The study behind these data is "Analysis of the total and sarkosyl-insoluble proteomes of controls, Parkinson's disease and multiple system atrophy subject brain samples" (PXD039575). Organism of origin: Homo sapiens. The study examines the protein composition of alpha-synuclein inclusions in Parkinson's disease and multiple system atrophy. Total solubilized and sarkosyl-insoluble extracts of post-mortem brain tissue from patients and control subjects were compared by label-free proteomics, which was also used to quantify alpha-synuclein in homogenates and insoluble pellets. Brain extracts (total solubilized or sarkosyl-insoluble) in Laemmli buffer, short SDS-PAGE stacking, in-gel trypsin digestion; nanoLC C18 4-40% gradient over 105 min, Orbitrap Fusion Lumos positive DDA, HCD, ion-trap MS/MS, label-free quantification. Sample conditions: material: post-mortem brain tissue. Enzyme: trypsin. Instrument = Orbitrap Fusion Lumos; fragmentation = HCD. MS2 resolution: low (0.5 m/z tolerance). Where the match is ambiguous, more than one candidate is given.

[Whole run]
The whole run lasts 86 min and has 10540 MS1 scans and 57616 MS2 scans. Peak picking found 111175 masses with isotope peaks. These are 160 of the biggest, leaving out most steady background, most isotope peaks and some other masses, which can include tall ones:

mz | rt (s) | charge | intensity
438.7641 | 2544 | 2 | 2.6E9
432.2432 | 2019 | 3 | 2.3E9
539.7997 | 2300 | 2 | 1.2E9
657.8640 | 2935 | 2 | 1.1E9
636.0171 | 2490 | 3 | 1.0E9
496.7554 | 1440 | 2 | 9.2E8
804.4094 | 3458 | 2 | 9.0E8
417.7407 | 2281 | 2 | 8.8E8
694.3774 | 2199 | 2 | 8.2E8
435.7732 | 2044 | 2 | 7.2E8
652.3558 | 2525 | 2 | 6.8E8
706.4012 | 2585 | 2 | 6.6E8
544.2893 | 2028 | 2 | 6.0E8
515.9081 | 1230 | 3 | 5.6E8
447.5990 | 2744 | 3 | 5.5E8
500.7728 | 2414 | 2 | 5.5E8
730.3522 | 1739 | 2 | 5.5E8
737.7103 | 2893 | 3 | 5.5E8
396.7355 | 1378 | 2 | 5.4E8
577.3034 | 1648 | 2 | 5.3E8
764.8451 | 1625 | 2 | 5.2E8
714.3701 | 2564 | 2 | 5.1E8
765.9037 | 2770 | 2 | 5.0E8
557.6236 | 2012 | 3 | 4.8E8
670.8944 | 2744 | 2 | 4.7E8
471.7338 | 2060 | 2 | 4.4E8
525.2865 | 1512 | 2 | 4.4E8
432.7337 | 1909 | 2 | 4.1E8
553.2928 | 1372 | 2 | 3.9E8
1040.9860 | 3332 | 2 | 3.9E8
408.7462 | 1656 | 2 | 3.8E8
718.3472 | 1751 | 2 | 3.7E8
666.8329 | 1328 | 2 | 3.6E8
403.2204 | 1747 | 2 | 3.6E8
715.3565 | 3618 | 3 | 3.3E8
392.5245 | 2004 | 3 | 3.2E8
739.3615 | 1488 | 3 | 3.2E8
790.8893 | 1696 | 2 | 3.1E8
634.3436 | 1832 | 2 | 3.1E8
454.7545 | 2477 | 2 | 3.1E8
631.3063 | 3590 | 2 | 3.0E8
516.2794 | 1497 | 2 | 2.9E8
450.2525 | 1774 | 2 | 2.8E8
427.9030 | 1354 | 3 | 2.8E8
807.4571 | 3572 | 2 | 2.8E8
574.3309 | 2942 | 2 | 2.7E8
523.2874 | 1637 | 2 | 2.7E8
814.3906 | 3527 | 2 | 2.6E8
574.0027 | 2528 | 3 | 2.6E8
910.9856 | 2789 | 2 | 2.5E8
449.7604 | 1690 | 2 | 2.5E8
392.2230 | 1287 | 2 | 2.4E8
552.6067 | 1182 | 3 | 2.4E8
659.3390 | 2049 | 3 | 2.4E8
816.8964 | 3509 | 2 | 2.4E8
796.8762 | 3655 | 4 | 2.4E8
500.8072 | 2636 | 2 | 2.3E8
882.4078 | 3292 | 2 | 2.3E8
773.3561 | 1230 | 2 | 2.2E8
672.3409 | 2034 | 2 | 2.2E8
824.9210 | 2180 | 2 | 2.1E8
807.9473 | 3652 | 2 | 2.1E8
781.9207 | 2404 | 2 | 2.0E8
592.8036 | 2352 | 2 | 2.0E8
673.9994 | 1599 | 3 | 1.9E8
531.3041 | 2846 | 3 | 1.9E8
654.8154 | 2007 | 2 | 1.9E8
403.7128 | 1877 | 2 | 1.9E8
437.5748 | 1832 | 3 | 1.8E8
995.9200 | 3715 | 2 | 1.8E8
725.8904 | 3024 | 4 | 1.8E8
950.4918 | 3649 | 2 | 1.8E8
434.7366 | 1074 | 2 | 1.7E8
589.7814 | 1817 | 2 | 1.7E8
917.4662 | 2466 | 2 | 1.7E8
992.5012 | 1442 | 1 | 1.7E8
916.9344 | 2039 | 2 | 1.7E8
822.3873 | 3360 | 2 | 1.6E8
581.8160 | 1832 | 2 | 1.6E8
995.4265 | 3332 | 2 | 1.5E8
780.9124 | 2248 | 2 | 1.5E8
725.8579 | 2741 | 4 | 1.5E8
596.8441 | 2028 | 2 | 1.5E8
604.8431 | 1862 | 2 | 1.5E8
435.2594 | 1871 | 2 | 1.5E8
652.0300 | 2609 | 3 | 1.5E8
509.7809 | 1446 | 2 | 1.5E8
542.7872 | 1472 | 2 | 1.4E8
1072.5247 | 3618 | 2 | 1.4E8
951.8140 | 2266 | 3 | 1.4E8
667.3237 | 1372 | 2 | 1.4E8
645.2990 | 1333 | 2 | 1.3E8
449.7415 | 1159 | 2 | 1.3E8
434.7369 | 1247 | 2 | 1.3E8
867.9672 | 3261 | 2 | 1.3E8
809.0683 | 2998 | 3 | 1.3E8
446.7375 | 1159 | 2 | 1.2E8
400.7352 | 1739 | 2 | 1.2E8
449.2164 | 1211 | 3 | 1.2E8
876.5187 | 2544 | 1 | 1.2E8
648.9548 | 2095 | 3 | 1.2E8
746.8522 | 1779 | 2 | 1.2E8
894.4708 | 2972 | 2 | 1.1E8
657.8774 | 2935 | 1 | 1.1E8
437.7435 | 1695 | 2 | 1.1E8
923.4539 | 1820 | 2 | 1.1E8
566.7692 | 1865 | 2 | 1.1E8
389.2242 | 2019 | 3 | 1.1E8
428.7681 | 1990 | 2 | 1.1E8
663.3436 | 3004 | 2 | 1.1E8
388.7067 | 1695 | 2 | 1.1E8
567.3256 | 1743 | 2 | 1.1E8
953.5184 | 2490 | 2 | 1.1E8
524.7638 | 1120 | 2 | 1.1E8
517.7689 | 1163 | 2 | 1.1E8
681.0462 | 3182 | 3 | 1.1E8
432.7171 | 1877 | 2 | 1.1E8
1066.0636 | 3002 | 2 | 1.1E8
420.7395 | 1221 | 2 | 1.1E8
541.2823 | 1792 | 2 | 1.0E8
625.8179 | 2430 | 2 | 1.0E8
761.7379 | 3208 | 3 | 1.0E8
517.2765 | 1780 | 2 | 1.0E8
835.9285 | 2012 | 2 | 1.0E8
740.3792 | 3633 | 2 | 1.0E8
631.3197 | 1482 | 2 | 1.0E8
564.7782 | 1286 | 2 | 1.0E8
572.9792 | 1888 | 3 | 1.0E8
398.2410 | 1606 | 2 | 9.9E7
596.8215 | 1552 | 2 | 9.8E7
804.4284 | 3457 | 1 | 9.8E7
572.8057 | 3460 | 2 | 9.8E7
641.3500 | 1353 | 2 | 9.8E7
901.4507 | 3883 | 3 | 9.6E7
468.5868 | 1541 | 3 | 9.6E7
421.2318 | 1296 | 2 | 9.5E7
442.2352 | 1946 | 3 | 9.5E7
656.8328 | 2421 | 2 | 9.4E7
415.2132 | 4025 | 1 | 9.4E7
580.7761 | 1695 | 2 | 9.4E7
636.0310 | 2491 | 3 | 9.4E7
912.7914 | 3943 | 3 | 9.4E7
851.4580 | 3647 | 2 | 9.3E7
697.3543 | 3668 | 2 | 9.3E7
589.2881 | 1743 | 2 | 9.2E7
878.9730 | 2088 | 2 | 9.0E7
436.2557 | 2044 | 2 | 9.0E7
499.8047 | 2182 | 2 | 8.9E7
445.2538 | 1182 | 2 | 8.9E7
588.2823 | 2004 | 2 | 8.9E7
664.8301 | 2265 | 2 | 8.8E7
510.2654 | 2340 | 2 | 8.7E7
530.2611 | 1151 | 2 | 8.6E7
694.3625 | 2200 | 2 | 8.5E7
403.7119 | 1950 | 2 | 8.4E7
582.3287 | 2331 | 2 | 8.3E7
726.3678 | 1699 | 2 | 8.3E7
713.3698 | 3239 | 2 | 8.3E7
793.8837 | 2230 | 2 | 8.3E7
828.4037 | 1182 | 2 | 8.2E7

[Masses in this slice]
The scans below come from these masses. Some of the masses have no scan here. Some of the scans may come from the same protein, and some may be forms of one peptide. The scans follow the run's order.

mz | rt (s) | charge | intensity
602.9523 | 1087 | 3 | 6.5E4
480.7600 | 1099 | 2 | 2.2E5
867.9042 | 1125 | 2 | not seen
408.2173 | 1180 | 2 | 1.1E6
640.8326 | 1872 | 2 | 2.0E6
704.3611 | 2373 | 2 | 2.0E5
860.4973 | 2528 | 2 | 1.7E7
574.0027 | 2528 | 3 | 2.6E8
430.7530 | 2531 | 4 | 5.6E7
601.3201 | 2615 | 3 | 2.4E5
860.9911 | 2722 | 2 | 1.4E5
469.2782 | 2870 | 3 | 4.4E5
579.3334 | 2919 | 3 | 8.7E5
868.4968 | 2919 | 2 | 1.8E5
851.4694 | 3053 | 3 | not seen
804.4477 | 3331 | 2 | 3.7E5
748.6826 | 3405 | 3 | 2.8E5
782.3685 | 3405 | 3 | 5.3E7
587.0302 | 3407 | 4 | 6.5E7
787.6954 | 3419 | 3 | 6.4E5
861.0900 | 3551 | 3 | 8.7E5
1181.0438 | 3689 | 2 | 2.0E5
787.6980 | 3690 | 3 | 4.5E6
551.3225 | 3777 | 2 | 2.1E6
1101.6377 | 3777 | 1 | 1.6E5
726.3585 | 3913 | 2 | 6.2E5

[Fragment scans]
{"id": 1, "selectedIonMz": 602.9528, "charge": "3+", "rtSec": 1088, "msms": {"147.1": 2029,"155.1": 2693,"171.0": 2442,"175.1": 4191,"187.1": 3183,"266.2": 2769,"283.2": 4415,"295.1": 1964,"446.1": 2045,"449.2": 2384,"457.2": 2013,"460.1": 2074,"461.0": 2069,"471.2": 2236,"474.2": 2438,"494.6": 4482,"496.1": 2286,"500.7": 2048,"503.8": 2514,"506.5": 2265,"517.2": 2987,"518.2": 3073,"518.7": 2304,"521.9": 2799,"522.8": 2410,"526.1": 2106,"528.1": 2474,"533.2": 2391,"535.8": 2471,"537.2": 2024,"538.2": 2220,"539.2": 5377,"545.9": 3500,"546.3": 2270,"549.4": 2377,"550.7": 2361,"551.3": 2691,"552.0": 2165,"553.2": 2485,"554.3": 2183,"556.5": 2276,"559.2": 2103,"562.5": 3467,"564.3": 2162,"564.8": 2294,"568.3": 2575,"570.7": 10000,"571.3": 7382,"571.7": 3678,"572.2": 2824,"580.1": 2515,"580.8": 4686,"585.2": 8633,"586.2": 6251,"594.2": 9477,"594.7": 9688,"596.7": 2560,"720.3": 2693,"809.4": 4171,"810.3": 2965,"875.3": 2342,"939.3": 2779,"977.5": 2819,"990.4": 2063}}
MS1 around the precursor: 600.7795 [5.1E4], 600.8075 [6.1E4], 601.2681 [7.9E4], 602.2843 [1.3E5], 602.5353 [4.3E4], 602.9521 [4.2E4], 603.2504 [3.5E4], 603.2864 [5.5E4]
Sequence: GPGAGGDEATAGGGSAPQPPR - 90%
Source protein: Insulin receptor substrate 2 (IRS2, Q9Y4H2)
Fragment assignments: 175.1 is y1; 594.2 is y5; 809.4 is y8; 875.3 is y20^2+; 155.1 is b2; 283.2 is b4; 471.2 is b12^2+; 528.1 is b14^2+; 720.3 is b18^2+; 977.5 is y11-17

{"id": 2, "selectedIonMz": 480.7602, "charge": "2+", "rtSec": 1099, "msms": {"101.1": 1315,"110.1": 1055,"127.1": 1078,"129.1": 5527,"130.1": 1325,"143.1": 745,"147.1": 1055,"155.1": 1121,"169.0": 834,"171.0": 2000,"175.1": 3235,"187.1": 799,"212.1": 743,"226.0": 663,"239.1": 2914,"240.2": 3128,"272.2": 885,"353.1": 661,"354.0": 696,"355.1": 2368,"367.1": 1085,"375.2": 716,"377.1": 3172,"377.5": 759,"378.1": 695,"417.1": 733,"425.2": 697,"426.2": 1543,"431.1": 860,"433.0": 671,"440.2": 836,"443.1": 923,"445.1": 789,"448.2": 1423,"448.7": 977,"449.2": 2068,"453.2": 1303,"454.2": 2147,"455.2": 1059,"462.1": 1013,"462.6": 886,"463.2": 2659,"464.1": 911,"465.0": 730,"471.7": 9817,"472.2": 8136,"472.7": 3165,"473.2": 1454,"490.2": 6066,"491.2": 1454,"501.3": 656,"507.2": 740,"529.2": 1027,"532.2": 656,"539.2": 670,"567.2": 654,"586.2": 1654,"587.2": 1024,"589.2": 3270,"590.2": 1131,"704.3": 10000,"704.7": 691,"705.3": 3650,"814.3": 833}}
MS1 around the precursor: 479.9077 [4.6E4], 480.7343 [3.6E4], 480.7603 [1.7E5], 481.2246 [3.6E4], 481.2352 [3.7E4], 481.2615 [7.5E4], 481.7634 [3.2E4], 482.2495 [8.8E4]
Sequence: QKDVLSDR - 99%
Source protein: Unconventional myosin-Va (MYO5A, Q9Y4I1)
Fragment assignments: 175.1 is y1; 377.1 is y3; 490.2 is y4; 589.2 is y5; 704.3 is y6; 814.3 is y7-18; 239.1 is b2-18; 240.2 is b2-17; 354.0 is b3-18; 355.1 is b3-17; 453.2 is b4-18; 454.2 is b4-17; 567.2 is b5-17; 101.1 is a1; 443.1 is a4; 471.7 is p-18^2+; 491.2 is y4 iso1; 590.2 is y5 iso1

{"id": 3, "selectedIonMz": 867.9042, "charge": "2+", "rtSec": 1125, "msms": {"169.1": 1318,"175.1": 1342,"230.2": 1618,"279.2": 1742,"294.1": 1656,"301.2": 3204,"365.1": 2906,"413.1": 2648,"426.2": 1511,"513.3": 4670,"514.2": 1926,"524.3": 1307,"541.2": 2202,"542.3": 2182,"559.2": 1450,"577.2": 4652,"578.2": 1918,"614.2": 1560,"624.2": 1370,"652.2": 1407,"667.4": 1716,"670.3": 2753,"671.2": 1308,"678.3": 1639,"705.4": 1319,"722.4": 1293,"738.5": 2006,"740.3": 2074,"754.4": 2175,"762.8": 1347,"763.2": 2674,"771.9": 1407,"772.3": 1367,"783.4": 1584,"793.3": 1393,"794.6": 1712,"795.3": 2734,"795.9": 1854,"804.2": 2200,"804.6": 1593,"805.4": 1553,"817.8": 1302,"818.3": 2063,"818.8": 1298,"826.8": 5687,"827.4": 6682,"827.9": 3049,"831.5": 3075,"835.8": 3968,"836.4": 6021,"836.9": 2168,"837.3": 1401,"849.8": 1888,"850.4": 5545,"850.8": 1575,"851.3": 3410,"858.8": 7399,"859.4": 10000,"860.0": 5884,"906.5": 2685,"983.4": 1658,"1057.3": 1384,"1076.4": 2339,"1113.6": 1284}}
Sequence: KPAEDEW[Oxidation]GKTPDAM[Oxidation]K - 35% or none of these - 65%
Source protein: Ferritin light chain (FTL, P02792), if the peptide is right
Fragment assignments: 294.1 is y2; 365.1 is y3; 577.2 is y5; 678.3 is y6; 426.2 is b4; 541.2 is b5; 670.3 is b6; 1057.3 is b9; 559.2 is y5-18; 279.2 is b3-18; 652.2 is b6-18; 513.3 is a5; 524.3 is b5-17 or y9-18^2+; 858.8 is p-18^2+; 578.2 is y5 iso1; 671.2 is b6 iso1

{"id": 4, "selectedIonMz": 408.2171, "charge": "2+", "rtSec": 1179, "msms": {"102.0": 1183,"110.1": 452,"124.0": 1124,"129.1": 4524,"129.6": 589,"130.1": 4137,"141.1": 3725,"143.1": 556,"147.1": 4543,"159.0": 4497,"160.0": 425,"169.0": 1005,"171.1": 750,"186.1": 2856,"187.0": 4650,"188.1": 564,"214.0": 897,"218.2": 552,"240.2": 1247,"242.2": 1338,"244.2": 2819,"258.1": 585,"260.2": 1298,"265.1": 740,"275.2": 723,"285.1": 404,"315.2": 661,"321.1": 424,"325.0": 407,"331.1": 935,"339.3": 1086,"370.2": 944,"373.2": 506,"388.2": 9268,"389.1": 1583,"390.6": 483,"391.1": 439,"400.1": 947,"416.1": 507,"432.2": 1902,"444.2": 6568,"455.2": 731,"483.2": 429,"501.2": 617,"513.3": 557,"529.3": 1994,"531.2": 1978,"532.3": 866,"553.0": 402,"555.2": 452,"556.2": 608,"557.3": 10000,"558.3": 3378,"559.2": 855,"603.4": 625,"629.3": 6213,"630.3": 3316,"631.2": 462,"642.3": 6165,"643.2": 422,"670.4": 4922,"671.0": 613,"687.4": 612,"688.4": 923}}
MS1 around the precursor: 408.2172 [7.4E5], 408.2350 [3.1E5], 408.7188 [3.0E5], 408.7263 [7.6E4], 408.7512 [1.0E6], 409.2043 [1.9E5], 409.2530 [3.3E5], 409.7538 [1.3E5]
Sequence: ADAGEKPK - 98%
Source protein: Glutamine--tRNA ligase (QARS1, P47897)
Fragment assignments: 147.1 is y1; 244.2 is y2; 501.2 is y4; 558.3 is y5; 629.3 is y6; 187.0 is b2; 258.1 is b3; 315.2 is b4; 444.2 is b5; 129.1 is y1-18; 483.2 is y4-18; 169.0 is b2-18; 240.2 is b3-18; 555.2 is b6-17; 159.0 is a2; 416.1 is a5; 559.2 is y5 iso1; 630.3 is y6 iso1

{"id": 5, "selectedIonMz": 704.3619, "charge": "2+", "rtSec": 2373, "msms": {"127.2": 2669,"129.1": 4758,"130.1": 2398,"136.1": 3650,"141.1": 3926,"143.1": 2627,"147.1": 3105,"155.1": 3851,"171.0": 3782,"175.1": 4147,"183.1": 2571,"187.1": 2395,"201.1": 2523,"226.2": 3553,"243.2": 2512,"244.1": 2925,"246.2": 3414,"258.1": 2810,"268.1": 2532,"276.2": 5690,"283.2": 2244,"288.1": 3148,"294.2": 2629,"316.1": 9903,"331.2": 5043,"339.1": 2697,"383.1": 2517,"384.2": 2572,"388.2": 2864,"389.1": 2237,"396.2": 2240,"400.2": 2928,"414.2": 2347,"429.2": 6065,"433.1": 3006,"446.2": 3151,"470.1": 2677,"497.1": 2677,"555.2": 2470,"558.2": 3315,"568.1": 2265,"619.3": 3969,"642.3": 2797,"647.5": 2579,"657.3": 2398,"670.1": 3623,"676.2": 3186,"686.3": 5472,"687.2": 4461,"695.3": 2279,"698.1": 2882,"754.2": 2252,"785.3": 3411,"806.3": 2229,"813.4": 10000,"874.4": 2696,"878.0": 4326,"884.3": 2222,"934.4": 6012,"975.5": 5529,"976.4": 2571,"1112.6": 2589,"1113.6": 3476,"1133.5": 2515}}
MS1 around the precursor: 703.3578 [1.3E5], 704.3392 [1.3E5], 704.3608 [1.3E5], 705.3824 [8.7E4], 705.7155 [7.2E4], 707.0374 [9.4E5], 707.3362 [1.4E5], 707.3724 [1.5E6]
Sequence: unidentified

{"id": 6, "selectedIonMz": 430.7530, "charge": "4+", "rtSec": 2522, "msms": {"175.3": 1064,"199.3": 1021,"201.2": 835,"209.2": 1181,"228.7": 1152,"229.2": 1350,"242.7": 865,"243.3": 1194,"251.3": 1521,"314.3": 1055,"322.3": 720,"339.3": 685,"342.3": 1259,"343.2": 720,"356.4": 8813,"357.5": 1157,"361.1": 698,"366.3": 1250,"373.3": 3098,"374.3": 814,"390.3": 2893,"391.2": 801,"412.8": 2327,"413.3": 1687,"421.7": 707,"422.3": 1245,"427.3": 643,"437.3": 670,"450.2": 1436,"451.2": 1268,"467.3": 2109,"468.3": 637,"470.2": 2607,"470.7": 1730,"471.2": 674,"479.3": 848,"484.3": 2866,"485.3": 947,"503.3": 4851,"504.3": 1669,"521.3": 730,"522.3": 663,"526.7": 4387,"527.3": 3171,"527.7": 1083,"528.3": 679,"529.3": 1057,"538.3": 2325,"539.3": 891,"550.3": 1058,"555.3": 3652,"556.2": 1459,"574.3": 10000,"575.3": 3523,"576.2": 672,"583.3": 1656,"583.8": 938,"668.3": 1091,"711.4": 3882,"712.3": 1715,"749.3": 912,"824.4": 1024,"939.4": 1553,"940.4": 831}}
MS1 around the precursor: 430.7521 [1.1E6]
Sequence: KLNQALLDLHALGSAR - 99%
Source protein: Ferritin light chain (FTL, P02792)
Fragment assignments: 390.3 is y4; 503.3 is y5; 574.3 is y6; 711.4 is y7; 824.4 is y8; 412.8 is y8^2+; 939.4 is y9; 470.2 is y9^2+; 526.7 is y10^2+; 583.3 is y11^2+; 484.3 is b4; 242.7 is b4^2+; 555.3 is b5; 668.3 is b6; 339.3 is b3-17; 467.3 is b4-17; 538.3 is b5-17; 356.4 is y7^2+ or b3; 468.3 is b4-17 iso1; 504.3 is y5 iso1; 539.3 is b5-17 iso1; 556.2 is b5 iso1; 575.3 is y6 iso1; 712.3 is y7 iso1; 940.4 is y9 iso1

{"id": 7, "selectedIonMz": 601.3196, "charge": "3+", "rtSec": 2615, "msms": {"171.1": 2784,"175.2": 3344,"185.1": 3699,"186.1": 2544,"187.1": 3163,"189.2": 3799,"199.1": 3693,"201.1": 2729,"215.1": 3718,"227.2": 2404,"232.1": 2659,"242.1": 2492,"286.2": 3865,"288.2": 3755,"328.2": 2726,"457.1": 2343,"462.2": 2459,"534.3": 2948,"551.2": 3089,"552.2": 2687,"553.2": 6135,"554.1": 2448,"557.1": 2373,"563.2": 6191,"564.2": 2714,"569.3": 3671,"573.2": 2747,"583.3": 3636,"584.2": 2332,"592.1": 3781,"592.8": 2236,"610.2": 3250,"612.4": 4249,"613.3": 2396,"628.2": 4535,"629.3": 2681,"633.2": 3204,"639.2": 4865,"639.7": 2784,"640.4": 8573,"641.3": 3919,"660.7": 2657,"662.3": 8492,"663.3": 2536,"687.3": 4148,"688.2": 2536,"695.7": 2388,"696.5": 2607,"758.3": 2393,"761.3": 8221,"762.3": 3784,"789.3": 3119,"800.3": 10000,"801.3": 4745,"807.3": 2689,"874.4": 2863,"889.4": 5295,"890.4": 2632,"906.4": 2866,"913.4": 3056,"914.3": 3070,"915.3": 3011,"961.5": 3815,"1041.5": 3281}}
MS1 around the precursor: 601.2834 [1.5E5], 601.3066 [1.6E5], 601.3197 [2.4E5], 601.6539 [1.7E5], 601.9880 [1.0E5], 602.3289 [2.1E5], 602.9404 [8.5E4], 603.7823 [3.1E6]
Sequence: N[Deamidated]RPSSGSLIQVVTTEGR - 90%
Source protein: Dihydropteridine reductase (QDPR, P09417)
Fragment assignments: 175.2 is y1; 232.1 is y2; 462.2 is y4; 563.2 is y5; 662.3 is y6; 761.3 is y7; 889.4 is y8; 185.1 is b3^2+; 687.3 is b7; 800.3 is b8; 913.4 is b9; 457.1 is b9^2+; 1041.5 is b10; 592.8 is y11-18^2+; 564.2 is y5 iso1; 663.3 is y6 iso1; 762.3 is y7 iso1; 801.3 is b8 iso1; 890.4 is y8 iso1

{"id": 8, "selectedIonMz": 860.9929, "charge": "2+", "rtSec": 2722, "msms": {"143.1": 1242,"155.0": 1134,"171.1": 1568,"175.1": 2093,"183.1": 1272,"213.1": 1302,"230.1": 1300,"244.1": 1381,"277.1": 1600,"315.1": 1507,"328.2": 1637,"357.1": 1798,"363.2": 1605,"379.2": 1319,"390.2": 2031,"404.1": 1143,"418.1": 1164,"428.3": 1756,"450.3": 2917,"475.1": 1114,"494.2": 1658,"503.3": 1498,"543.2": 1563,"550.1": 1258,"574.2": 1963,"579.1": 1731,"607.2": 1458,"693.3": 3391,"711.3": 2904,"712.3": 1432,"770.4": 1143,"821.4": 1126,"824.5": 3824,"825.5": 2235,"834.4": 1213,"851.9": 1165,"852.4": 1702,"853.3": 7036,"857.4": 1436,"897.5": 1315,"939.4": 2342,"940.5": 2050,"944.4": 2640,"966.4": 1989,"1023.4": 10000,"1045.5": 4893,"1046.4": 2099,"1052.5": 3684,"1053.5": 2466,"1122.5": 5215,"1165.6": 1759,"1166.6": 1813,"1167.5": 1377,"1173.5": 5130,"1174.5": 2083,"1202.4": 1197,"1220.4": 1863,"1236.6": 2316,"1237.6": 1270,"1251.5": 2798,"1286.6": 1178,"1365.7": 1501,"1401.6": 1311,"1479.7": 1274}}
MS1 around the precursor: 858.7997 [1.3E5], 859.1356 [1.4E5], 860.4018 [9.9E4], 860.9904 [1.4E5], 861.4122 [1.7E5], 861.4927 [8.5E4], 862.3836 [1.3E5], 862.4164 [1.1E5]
Against scan 6, the neutral mass is about 0.99 Da heavier. Recurring here: that scan's y4, y5, y6, y7, y8 and y9.
Sequence: KLN[Deamidated]QALLDLHALGSAR - 70% or KLNQ[Deamidated]ALLDLHALGSAR - 20%
Source protein: Ferritin light chain (FTL, P02792)
Fragment assignments (best match): 175.1 is y1; 390.2 is y4; 503.3 is y5; 574.2 is y6; 711.3 is y7; 824.5 is y8; 939.4 is y9; 1052.5 is y10; 1165.6 is y11; 1236.6 is y12; 1479.7 is y14; 357.1 is b3; 897.5 is b8; 315.1 is y3-18; 693.3 is y7-18; 851.9 is p-18^2+; 712.3 is y7 iso1; 825.5 is y8 iso1; 1053.5 is y10 iso1; 1237.6 is y12 iso1

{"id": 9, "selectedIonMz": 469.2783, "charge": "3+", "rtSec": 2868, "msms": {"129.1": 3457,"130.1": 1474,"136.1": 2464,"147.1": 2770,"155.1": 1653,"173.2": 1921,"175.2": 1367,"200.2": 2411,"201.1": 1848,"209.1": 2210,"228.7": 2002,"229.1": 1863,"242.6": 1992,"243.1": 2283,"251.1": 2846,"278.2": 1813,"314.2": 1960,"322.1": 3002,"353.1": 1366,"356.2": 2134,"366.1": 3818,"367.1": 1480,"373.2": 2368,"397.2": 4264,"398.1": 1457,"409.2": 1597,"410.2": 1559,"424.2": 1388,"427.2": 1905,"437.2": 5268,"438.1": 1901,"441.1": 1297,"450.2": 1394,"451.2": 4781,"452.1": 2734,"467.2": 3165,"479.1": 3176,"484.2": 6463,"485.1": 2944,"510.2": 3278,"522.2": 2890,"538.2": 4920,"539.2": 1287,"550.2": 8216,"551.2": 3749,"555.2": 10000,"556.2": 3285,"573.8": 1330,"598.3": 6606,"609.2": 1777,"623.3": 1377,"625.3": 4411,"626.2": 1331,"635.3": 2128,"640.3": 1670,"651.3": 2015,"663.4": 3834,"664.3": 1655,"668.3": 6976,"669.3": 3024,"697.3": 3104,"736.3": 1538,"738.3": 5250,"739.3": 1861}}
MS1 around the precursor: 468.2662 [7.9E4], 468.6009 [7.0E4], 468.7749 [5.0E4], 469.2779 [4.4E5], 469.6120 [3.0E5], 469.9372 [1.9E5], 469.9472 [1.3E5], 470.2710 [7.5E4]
Compared with scan 6, this peptide measures about 314.17 Da lighter. Recurring here: that scan's b4, b4^2+, b5 and b6. Shifted by that mass: scan 6's y7 to 397.2 (y4 here), y8 to 510.2 (y5 here), y9 to 625.3 (y6 here).
Sequence: KLNQALLDLHALG - 99%
Source protein: Ferritin light chain (FTL, P02792)
Fragment assignments: 397.2 is y4; 510.2 is y5; 625.3 is y6; 738.3 is y7; 356.2 is b3; 484.2 is b4; 242.6 is b4^2+; 555.2 is b5; 278.2 is b5^2+; 668.3 is b6; 609.2 is b11^2+; 467.2 is b4-17; 573.8 is b10^2+ or y11-18^2+; 398.1 is y4 iso1; 556.2 is b5 iso1; 626.2 is y6 iso1; 669.3 is b6 iso1; 739.3 is y7 iso1

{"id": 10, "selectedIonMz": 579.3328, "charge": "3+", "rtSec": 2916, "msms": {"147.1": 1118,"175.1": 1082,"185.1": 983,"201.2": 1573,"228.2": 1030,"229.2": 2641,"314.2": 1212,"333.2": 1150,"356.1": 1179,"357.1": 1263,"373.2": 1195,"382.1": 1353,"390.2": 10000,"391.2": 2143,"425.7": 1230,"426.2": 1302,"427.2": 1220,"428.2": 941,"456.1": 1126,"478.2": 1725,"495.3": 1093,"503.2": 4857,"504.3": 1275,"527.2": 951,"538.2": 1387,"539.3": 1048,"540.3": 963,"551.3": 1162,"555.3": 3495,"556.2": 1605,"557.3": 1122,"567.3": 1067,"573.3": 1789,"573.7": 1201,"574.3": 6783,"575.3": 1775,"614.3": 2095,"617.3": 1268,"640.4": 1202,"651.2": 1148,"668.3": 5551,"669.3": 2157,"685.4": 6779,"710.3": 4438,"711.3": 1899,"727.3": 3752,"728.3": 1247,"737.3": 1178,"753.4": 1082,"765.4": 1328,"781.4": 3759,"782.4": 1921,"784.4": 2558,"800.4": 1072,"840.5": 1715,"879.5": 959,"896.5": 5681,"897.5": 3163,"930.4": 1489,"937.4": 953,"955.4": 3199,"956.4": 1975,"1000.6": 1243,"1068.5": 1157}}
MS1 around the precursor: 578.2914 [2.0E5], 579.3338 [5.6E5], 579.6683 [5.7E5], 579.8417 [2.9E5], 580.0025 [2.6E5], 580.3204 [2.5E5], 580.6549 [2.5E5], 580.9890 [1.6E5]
Relative to scan 6, this peptide measures about 15.99 Da heavier. Recurring here: scan 6's b5, b6, y4, y5 and y6. Moved by the same mass, divided by the ion's charge: that scan's y7 to 727.3, y8 to 840.5, y9 to 955.4, y9^2+ to 478.2.
Sequence: KLNQALLDLH[Oxidation]ALGSAR - 75% or none of these - 25%
Source protein: Ferritin light chain (FTL, P02792), if the peptide is right
Fragment assignments: 175.1 is y1; 333.2 is y3; 390.2 is y4; 503.2 is y5; 574.3 is y6; 727.3 is y7; 840.5 is y8; 955.4 is y9; 478.2 is y9^2+; 1068.5 is y10; 356.1 is b3; 555.3 is b5; 668.3 is b6; 896.5 is b8; 617.3 is b11^2+; 710.3 is y7-17; 937.4 is y9-18; 538.2 is b5-17; 640.4 is a6; 781.4 is b7 or b15^2+; 504.3 is y5 iso1; 575.3 is y6 iso1; 669.3 is b6 iso1; 711.3 is y7-17 iso1; 728.3 is y7 iso1; 897.5 is b8 iso1; 956.4 is y9 iso1

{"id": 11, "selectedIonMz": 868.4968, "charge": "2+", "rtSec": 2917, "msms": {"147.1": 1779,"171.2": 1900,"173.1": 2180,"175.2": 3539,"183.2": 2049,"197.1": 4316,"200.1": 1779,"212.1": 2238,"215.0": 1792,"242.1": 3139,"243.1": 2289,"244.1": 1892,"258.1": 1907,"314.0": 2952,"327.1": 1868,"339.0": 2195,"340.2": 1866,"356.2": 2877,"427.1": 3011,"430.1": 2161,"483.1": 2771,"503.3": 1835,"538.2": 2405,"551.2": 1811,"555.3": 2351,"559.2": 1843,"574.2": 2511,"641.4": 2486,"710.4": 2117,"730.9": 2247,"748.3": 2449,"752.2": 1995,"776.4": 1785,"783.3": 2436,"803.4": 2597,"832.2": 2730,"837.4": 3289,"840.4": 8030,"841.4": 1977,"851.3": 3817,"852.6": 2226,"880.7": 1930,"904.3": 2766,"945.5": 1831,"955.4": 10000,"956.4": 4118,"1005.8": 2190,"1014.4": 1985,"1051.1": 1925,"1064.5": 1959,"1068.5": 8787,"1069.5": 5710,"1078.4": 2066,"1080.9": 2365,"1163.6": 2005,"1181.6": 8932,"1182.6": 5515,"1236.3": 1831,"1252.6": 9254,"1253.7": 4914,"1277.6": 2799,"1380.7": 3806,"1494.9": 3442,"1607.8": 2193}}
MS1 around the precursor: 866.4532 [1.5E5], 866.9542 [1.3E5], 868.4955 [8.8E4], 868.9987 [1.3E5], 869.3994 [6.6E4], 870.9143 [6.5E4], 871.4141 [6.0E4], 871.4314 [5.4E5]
Against scan 6, the neutral mass is about 16.00 Da heavier. Shared peaks include that scan's b5, y5 and y6. Shifted by that mass: scan 6's y8 to 840.4, y9 to 955.4.
Sequence: KLNQALLDLH[Oxidation]ALGSAR - 75% or none of these - 25%
Source protein: Ferritin light chain (FTL, P02792), if the peptide is right
Fragment assignments: 175.2 is y1; 503.3 is y5; 574.2 is y6; 840.4 is y8; 955.4 is y9; 1068.5 is y10; 1181.6 is y11; 1252.6 is y12; 1380.7 is y13; 1494.9 is y14; 748.3 is y14^2+; 1607.8 is y15; 242.1 is b2; 356.2 is b3; 555.3 is b5; 710.4 is y7-17; 1163.6 is y11-18; 339.0 is b3-17; 538.2 is b5-17; 841.4 is y8 iso1; 956.4 is y9 iso1; 1069.5 is y10 iso1; 1182.6 is y11 iso1; 1253.7 is y12 iso1

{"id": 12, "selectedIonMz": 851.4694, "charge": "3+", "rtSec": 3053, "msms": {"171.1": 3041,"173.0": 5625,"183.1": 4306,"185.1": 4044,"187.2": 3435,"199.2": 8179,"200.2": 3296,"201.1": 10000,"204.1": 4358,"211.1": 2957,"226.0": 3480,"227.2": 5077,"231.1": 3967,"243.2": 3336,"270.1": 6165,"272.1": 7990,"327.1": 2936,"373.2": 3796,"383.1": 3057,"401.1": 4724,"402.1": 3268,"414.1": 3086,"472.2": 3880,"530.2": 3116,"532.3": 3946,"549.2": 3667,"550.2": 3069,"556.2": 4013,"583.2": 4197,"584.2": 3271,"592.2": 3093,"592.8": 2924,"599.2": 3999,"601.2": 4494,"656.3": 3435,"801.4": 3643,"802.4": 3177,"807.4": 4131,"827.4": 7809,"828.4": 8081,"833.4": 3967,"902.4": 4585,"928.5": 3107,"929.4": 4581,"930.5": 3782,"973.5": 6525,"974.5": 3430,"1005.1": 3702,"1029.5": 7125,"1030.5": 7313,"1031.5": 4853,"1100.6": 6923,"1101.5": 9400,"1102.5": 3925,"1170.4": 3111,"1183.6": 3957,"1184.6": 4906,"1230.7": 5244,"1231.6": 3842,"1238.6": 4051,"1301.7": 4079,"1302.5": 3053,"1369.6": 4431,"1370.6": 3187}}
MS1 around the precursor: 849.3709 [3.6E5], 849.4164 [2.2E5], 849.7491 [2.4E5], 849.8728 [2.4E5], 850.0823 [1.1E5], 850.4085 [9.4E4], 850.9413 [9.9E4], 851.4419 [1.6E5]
Sequence: LLSSLSGSHTGESLPLATSNQVLIK - 90%
Source protein: CUB and sushi domain-containing protein 2 (CSMD2, Q7Z408)
Fragment assignments: 373.2 is y3; 472.2 is y4; 801.4 is y7; 902.4 is y8; 973.5 is y9; 1183.6 is y11; 592.8 is y11^2+; 401.1 is b4; 601.2 is b6; 1369.6 is b14; 583.2 is b6-18 or y5-17; 974.5 is y9 iso1; 1370.6 is b14 iso1

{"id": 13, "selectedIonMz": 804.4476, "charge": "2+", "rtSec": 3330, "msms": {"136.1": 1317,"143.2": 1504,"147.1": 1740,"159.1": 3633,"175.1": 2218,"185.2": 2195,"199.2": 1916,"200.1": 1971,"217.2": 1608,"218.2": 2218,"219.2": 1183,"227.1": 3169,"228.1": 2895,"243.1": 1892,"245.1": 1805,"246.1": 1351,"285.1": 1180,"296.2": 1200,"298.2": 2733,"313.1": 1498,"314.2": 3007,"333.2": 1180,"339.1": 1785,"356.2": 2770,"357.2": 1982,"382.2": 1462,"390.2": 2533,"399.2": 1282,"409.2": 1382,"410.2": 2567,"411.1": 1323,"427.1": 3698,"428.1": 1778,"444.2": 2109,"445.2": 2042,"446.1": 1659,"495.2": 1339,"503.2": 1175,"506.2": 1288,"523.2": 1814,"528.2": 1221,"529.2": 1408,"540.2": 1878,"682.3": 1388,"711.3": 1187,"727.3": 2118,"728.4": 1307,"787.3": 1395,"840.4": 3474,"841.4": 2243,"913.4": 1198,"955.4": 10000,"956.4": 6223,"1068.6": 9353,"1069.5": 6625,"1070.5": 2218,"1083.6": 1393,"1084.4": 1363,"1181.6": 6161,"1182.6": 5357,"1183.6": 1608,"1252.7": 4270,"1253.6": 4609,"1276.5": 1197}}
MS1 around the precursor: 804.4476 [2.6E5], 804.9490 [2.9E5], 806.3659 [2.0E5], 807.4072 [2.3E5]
Sequence: LNQALLDLH[Oxidation]ALGSAR - 70% or none of these - 30%
Source protein: Ferritin light chain (FTL, P02792), if the peptide is right
Fragment assignments: 175.1 is y1; 246.1 is y2; 333.2 is y3; 390.2 is y4; 503.2 is y5; 727.3 is y7; 840.4 is y8; 955.4 is y9; 1068.6 is y10; 1181.6 is y11; 1252.7 is y12; 356.2 is b3; 427.1 is b4; 540.2 is b5; 339.1 is b3-17; 409.2 is b4-18; 410.2 is b4-17; 523.2 is b5-17; 200.1 is a2; 399.2 is a4; 728.4 is y7 iso1; 841.4 is y8 iso1; 956.4 is y9 iso1; 1069.5 is y10 iso1; 1182.6 is y11 iso1

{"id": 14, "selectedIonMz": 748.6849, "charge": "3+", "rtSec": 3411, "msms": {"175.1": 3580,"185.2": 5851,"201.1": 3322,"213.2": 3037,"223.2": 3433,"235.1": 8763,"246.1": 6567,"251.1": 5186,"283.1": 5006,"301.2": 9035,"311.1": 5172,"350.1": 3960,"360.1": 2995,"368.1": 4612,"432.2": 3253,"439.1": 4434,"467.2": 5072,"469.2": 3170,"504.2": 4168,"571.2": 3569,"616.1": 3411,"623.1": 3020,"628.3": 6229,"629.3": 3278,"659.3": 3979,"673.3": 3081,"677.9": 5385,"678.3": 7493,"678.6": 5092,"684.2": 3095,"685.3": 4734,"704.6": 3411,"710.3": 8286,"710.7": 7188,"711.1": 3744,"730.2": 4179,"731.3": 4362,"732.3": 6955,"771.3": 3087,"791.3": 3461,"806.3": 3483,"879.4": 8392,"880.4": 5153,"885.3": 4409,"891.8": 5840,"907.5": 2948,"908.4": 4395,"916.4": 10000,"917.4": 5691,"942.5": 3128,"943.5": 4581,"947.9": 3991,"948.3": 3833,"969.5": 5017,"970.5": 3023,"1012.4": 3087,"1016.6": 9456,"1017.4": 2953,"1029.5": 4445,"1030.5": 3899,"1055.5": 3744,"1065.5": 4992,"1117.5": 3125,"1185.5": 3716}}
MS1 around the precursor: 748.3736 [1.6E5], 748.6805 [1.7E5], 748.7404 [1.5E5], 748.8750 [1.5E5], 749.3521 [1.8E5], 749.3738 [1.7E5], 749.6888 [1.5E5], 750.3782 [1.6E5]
Sequence: DPHLC[Carbamidomethyl]DFLETHFLDEEVK - 99%
Source protein: Ferritin light chain (FTL, P02792)
Fragment assignments: 246.1 is y2; 504.2 is y4; 732.3 is y6; 879.4 is y7; 1117.5 is y9; 891.8 is y14^2+; 947.9 is y15^2+; 1065.5 is y17^2+; 213.2 is b2; 350.1 is b3; 885.3 is b7; 185.2 is a2; 1016.6 is y8 or y16^2+; 880.4 is y7 iso1

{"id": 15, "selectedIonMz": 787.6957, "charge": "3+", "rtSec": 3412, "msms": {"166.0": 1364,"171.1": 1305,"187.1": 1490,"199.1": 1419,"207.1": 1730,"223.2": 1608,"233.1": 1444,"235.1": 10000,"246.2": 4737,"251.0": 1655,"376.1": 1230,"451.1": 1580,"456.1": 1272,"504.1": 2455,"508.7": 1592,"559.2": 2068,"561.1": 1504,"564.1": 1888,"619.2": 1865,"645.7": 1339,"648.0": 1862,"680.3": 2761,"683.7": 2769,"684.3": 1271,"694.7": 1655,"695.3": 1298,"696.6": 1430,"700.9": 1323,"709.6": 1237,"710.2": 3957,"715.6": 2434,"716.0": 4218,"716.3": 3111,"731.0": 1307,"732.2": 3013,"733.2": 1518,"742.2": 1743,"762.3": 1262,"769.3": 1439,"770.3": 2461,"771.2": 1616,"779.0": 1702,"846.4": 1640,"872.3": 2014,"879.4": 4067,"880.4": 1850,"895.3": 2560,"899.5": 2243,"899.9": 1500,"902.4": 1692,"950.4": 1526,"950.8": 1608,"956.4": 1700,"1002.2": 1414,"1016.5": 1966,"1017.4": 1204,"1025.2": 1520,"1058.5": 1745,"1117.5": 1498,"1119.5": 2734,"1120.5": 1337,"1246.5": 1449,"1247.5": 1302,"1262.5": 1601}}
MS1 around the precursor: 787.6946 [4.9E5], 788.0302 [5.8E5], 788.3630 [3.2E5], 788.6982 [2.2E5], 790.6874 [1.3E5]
Sequence: no reliable match

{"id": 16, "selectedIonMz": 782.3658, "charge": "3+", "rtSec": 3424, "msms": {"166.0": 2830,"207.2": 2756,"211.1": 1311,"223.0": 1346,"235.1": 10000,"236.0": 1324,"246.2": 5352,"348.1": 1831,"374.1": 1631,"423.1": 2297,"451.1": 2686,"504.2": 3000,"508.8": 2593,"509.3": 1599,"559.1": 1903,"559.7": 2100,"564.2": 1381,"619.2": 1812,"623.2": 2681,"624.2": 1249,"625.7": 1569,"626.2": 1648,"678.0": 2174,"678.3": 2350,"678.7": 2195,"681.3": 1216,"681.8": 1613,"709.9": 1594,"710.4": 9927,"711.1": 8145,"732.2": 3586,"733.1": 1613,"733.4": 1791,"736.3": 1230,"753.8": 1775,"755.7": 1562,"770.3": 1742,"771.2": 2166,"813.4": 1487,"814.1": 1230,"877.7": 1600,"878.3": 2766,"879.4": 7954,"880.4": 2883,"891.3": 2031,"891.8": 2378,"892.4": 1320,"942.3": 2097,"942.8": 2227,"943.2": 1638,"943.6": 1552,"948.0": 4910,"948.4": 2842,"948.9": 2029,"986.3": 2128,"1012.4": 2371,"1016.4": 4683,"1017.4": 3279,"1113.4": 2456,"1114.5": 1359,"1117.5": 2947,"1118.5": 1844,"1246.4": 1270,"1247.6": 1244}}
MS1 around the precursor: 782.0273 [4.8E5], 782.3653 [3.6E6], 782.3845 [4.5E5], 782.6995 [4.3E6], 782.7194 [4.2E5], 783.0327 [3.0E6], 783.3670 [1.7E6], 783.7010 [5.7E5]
Compared with scan 14, the neutral mass is about 101.04 Da heavier. The two peak together, so the shorter may have broken off the longer in the ion source. Recurring here: that scan's y2, y4, y6, y7, y9, y14^2+ and y15^2+. Moved by the same mass: scan 14's b3 to 451.1 (b4 here).
Sequence: TDPHLC[Carbamidomethyl]DFLETHFLDEEVK - 99%
Source protein: Ferritin light chain (FTL, P02792)
Fragment assignments: 246.2 is y2; 504.2 is y4; 619.2 is y5; 732.2 is y6; 879.4 is y7; 1016.4 is y8; 508.8 is y8^2+; 1117.5 is y9; 559.7 is y9^2+; 1246.4 is y10; 753.8 is y12^2+; 891.8 is y14^2+; 948.0 is y15^2+; 710.4 is y17^3+; 451.1 is b4; 564.2 is b5; 423.1 is a4; 986.3 is b8 or b16^2+; 733.1 is y6 iso1; 880.4 is y7 iso1; 1017.4 is y8 iso1; 1118.5 is y9 iso1; 1247.6 is y10 iso1

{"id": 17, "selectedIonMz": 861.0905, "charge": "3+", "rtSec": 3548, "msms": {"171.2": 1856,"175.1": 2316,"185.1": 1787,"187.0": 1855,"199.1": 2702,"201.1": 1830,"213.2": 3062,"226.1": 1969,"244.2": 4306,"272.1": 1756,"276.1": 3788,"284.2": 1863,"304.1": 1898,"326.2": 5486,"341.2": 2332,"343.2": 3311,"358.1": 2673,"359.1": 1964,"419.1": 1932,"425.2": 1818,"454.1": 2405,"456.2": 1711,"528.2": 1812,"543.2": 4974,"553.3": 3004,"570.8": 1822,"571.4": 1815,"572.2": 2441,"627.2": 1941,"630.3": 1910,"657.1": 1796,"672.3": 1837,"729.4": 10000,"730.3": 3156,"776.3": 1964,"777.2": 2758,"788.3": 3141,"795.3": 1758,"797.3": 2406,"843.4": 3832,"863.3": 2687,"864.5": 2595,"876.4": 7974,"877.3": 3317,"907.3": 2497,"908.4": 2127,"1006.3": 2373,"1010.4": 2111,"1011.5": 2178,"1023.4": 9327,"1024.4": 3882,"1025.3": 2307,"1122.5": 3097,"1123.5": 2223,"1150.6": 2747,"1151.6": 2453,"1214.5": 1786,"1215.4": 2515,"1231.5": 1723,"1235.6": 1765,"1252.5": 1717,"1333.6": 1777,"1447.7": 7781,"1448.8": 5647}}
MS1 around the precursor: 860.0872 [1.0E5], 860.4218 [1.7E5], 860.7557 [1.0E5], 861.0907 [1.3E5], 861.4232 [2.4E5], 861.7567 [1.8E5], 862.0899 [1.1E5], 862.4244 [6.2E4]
Sequence: C[Propionamide]EDC[Carbamidomethyl]QSLVKPDIVFFGESLPAR - 75% or none of these - 25%
Source protein: NAD-dependent protein deacetylase sirtuin-2 (SIRT2, Q8IXJ6), if the peptide is right
Fragment assignments: 175.1 is y1; 343.2 is y3; 456.2 is y4; 543.2 is y5; 272.1 is y5^2+; 672.3 is y6; 729.4 is y7; 876.4 is y8; 1023.4 is y9; 1122.5 is y10; 1235.6 is y11; 1447.7 is y13; 788.3 is y14^2+; 304.1 is b2; 419.1 is b3; 907.3 is b7; 454.1 is b7^2+; 1006.3 is b8; 1231.5 is b10; 776.3 is b6-18; 777.2 is b6-17; 1214.5 is b10-17; 276.1 is a2; 877.3 is y8 iso1; 1024.4 is y9 iso1; 1123.5 is y10 iso1; 1448.8 is y13 iso1

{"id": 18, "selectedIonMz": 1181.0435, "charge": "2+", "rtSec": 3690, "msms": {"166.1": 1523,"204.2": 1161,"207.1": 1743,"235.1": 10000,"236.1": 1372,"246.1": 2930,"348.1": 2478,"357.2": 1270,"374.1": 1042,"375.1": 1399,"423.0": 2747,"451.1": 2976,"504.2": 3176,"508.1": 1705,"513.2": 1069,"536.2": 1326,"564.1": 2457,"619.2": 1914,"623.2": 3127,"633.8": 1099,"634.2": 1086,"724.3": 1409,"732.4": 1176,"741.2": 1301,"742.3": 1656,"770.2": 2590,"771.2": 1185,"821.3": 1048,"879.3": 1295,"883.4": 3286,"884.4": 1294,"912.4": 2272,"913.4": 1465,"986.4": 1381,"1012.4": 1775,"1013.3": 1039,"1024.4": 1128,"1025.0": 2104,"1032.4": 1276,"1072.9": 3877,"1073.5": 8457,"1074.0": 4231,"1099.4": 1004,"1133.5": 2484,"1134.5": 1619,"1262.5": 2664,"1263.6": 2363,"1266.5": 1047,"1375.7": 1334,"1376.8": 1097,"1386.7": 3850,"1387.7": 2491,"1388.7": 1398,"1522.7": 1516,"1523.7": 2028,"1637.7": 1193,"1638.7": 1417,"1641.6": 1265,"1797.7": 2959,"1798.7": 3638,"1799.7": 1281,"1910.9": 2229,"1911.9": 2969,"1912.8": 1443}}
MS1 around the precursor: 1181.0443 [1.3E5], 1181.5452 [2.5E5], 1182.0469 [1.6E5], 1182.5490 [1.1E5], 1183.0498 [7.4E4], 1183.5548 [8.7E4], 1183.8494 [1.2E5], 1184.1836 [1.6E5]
Compared with scan 16, this peptide measures about 16.00 Da heavier. The peaks in common include that scan's b4, b5, y2, y4, y5, y6 and y7. Shifted by that mass: that scan's y8 to 1032.4, y9 to 1133.5, y10 to 1262.5.
Sequence: TDPHLC[Carbamidomethyl]DFLETH[Oxidation]FLDEEVK - 90%
Source protein: Ferritin light chain (FTL, P02792)
Fragment assignments: 246.1 is y2; 375.1 is y3; 504.2 is y4; 619.2 is y5; 732.4 is y6; 879.3 is y7; 1032.4 is y8; 1133.5 is y9; 1262.5 is y10; 1375.7 is y11; 1522.7 is y12; 1637.7 is y13; 1797.7 is y14; 1910.9 is y15; 1024.4 is y16^2+; 1072.9 is y17^2+; 451.1 is b4; 564.1 is b5; 724.3 is b6; 986.4 is b8; 1099.4 is b9; 357.2 is y3-18; 821.3 is b7-18; 423.0 is a4; 536.2 is a5; 1134.5 is y9 iso1; 1263.6 is y10 iso1; 1376.8 is y11 iso1; 1638.7 is y13 iso1; 1798.7 is y14 iso1; 1911.9 is y15 iso1

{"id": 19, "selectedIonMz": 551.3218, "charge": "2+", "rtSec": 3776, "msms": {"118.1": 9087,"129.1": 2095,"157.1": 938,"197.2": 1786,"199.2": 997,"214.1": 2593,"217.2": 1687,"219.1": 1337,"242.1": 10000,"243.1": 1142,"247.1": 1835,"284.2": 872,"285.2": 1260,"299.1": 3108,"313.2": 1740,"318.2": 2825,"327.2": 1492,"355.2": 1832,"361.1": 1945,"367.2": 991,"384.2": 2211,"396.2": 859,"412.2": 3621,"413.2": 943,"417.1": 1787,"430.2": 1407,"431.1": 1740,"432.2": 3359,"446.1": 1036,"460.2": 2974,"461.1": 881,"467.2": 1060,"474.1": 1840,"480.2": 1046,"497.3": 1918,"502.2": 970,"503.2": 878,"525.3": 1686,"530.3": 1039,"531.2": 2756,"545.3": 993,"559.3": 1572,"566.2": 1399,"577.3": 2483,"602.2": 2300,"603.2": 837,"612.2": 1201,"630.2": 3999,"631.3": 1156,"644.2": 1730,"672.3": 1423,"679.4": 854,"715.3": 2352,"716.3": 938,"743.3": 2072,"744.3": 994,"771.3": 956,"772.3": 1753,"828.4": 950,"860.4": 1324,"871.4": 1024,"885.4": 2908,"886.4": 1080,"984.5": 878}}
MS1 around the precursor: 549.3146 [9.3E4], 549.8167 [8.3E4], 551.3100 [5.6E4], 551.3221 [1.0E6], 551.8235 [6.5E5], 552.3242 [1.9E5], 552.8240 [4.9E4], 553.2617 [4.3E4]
Sequence: GAIIGLM[Oxidation]VGGVV - 99%
Source protein: Amyloid-beta precursor protein (APP, P05067)
Fragment assignments: 118.1 is y1; 217.2 is y2; 430.2 is y5; 577.3 is y6; 860.4 is y9; 129.1 is b2; 242.1 is b3; 355.2 is b4; 412.2 is b5; 525.3 is b6; 672.3 is b7; 771.3 is b8; 828.4 is b9; 885.4 is b10; 984.5 is b11; 313.2 is y4-18; 214.1 is a3; 327.2 is a4; 384.2 is a5; 413.2 is b5 iso1; 886.4 is b10 iso1

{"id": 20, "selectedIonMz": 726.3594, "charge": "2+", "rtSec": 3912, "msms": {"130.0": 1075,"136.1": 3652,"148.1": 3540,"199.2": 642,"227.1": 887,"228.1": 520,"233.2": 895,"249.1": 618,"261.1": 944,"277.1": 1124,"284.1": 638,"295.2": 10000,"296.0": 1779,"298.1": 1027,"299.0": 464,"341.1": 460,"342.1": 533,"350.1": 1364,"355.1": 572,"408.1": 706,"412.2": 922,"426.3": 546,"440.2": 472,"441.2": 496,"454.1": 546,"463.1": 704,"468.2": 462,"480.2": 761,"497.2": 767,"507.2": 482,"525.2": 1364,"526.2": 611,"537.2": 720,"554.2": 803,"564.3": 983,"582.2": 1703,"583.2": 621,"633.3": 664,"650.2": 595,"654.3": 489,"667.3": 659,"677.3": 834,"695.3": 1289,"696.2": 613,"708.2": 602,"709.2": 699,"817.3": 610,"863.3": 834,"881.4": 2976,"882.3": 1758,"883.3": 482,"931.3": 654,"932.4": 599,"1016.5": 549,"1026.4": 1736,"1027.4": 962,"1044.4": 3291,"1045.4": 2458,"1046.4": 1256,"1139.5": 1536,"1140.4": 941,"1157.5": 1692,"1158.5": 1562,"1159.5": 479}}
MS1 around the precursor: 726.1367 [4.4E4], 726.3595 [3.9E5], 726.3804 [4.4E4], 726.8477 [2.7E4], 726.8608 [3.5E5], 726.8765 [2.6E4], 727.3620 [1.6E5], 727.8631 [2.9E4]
Sequence: LGGPEAGLGEYLFE - 99%
Source protein: Ferritin light chain (FTL, P02792)
Fragment assignments: 148.1 is y1; 295.2 is y2; 408.1 is y3; 228.1 is b3; 454.1 is b5; 525.2 is b6; 582.2 is b7; 695.3 is b8; 881.4 is b10; 1044.4 is b11; 1157.5 is b12; 130.0 is y1-18; 507.2 is b6-18; 564.3 is b7-18; 677.3 is b8-18; 863.3 is b10-18; 1026.4 is b11-18; 1139.5 is b12-18; 426.3 is a5; 497.2 is a6; 1016.5 is a11; 554.2 is a7 or y4-17; 136.1 is imm. Y; 526.2 is b6 iso1; 583.2 is b7 iso1; 696.2 is b8 iso1; 882.3 is b10 iso1; 1027.4 is b11-18 iso1; 1045.4 is b11 iso1; 1140.4 is b12-18 iso1; 1158.5 is b12 iso1

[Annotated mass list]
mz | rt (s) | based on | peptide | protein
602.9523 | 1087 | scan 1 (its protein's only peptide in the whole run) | GPGAGGDEATAGGGSAPQPPR | IRS2 (rests on one peptide)
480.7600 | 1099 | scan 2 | QKDVLSDR | MYO5A
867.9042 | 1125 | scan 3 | KPAEDEW[Oxidation]GKTPDAM[Oxidation]K (only a guess) | FTL, if the peptide is right
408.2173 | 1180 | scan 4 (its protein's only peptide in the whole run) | ADAGEKPK | QARS1 (rests on one peptide)
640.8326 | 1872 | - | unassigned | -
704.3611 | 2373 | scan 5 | unassigned | -
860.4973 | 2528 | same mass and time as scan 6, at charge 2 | KLNQALLDLHALGSAR | FTL
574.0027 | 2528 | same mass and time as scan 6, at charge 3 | KLNQALLDLHALGSAR | FTL
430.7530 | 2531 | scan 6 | KLNQALLDLHALGSAR | FTL
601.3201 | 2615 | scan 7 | N[Deamidated]RPSSGSLIQVVTTEGR | QDPR
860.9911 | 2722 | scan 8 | KLN[Deamidated]QALLDLHALGSAR (site uncertain) | FTL
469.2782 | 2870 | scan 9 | KLNQALLDLHALG | FTL
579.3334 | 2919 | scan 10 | KLNQALLDLH[Oxidation]ALGSAR (uncertain) | FTL, if the peptide is right
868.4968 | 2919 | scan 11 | KLNQALLDLH[Oxidation]ALGSAR (uncertain) | FTL, if the peptide is right
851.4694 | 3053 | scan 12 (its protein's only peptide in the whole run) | LLSSLSGSHTGESLPLATSNQVLIK | CSMD2 (rests on one peptide)
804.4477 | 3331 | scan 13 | LNQALLDLH[Oxidation]ALGSAR (uncertain) | FTL, if the peptide is right
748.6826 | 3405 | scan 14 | DPHLC[Carbamidomethyl]DFLETHFLDEEVK | FTL
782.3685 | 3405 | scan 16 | TDPHLC[Carbamidomethyl]DFLETHFLDEEVK | FTL
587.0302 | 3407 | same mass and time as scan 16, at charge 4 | TDPHLC[Carbamidomethyl]DFLETHFLDEEVK | FTL
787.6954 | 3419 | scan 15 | unassigned | -
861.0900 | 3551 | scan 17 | C[Propionamide]EDC[Carbamidomethyl]QSLVKPDIVFFGESLPAR (uncertain) | SIRT2, if the peptide is right
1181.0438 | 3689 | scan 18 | TDPHLC[Carbamidomethyl]DFLETH[Oxidation]FLDEEVK | FTL
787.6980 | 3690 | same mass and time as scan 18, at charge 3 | TDPHLC[Carbamidomethyl]DFLETH[Oxidation]FLDEEVK | FTL
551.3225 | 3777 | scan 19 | GAIIGLM[Oxidation]VGGVV | APP
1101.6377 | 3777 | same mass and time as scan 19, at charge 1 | GAIIGLM[Oxidation]VGGVV | APP
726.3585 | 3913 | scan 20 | LGGPEAGLGEYLFE | FTL

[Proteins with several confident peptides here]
- Scans 6, 8, 9, 14, 16, 18 and 20: 5 peptides of Ferritin light chain (FTL, P02792). These scans cover residues 106-140 and 155-168 of its 175 residues. Scans 3, 10, 11 and 13 may belong here too.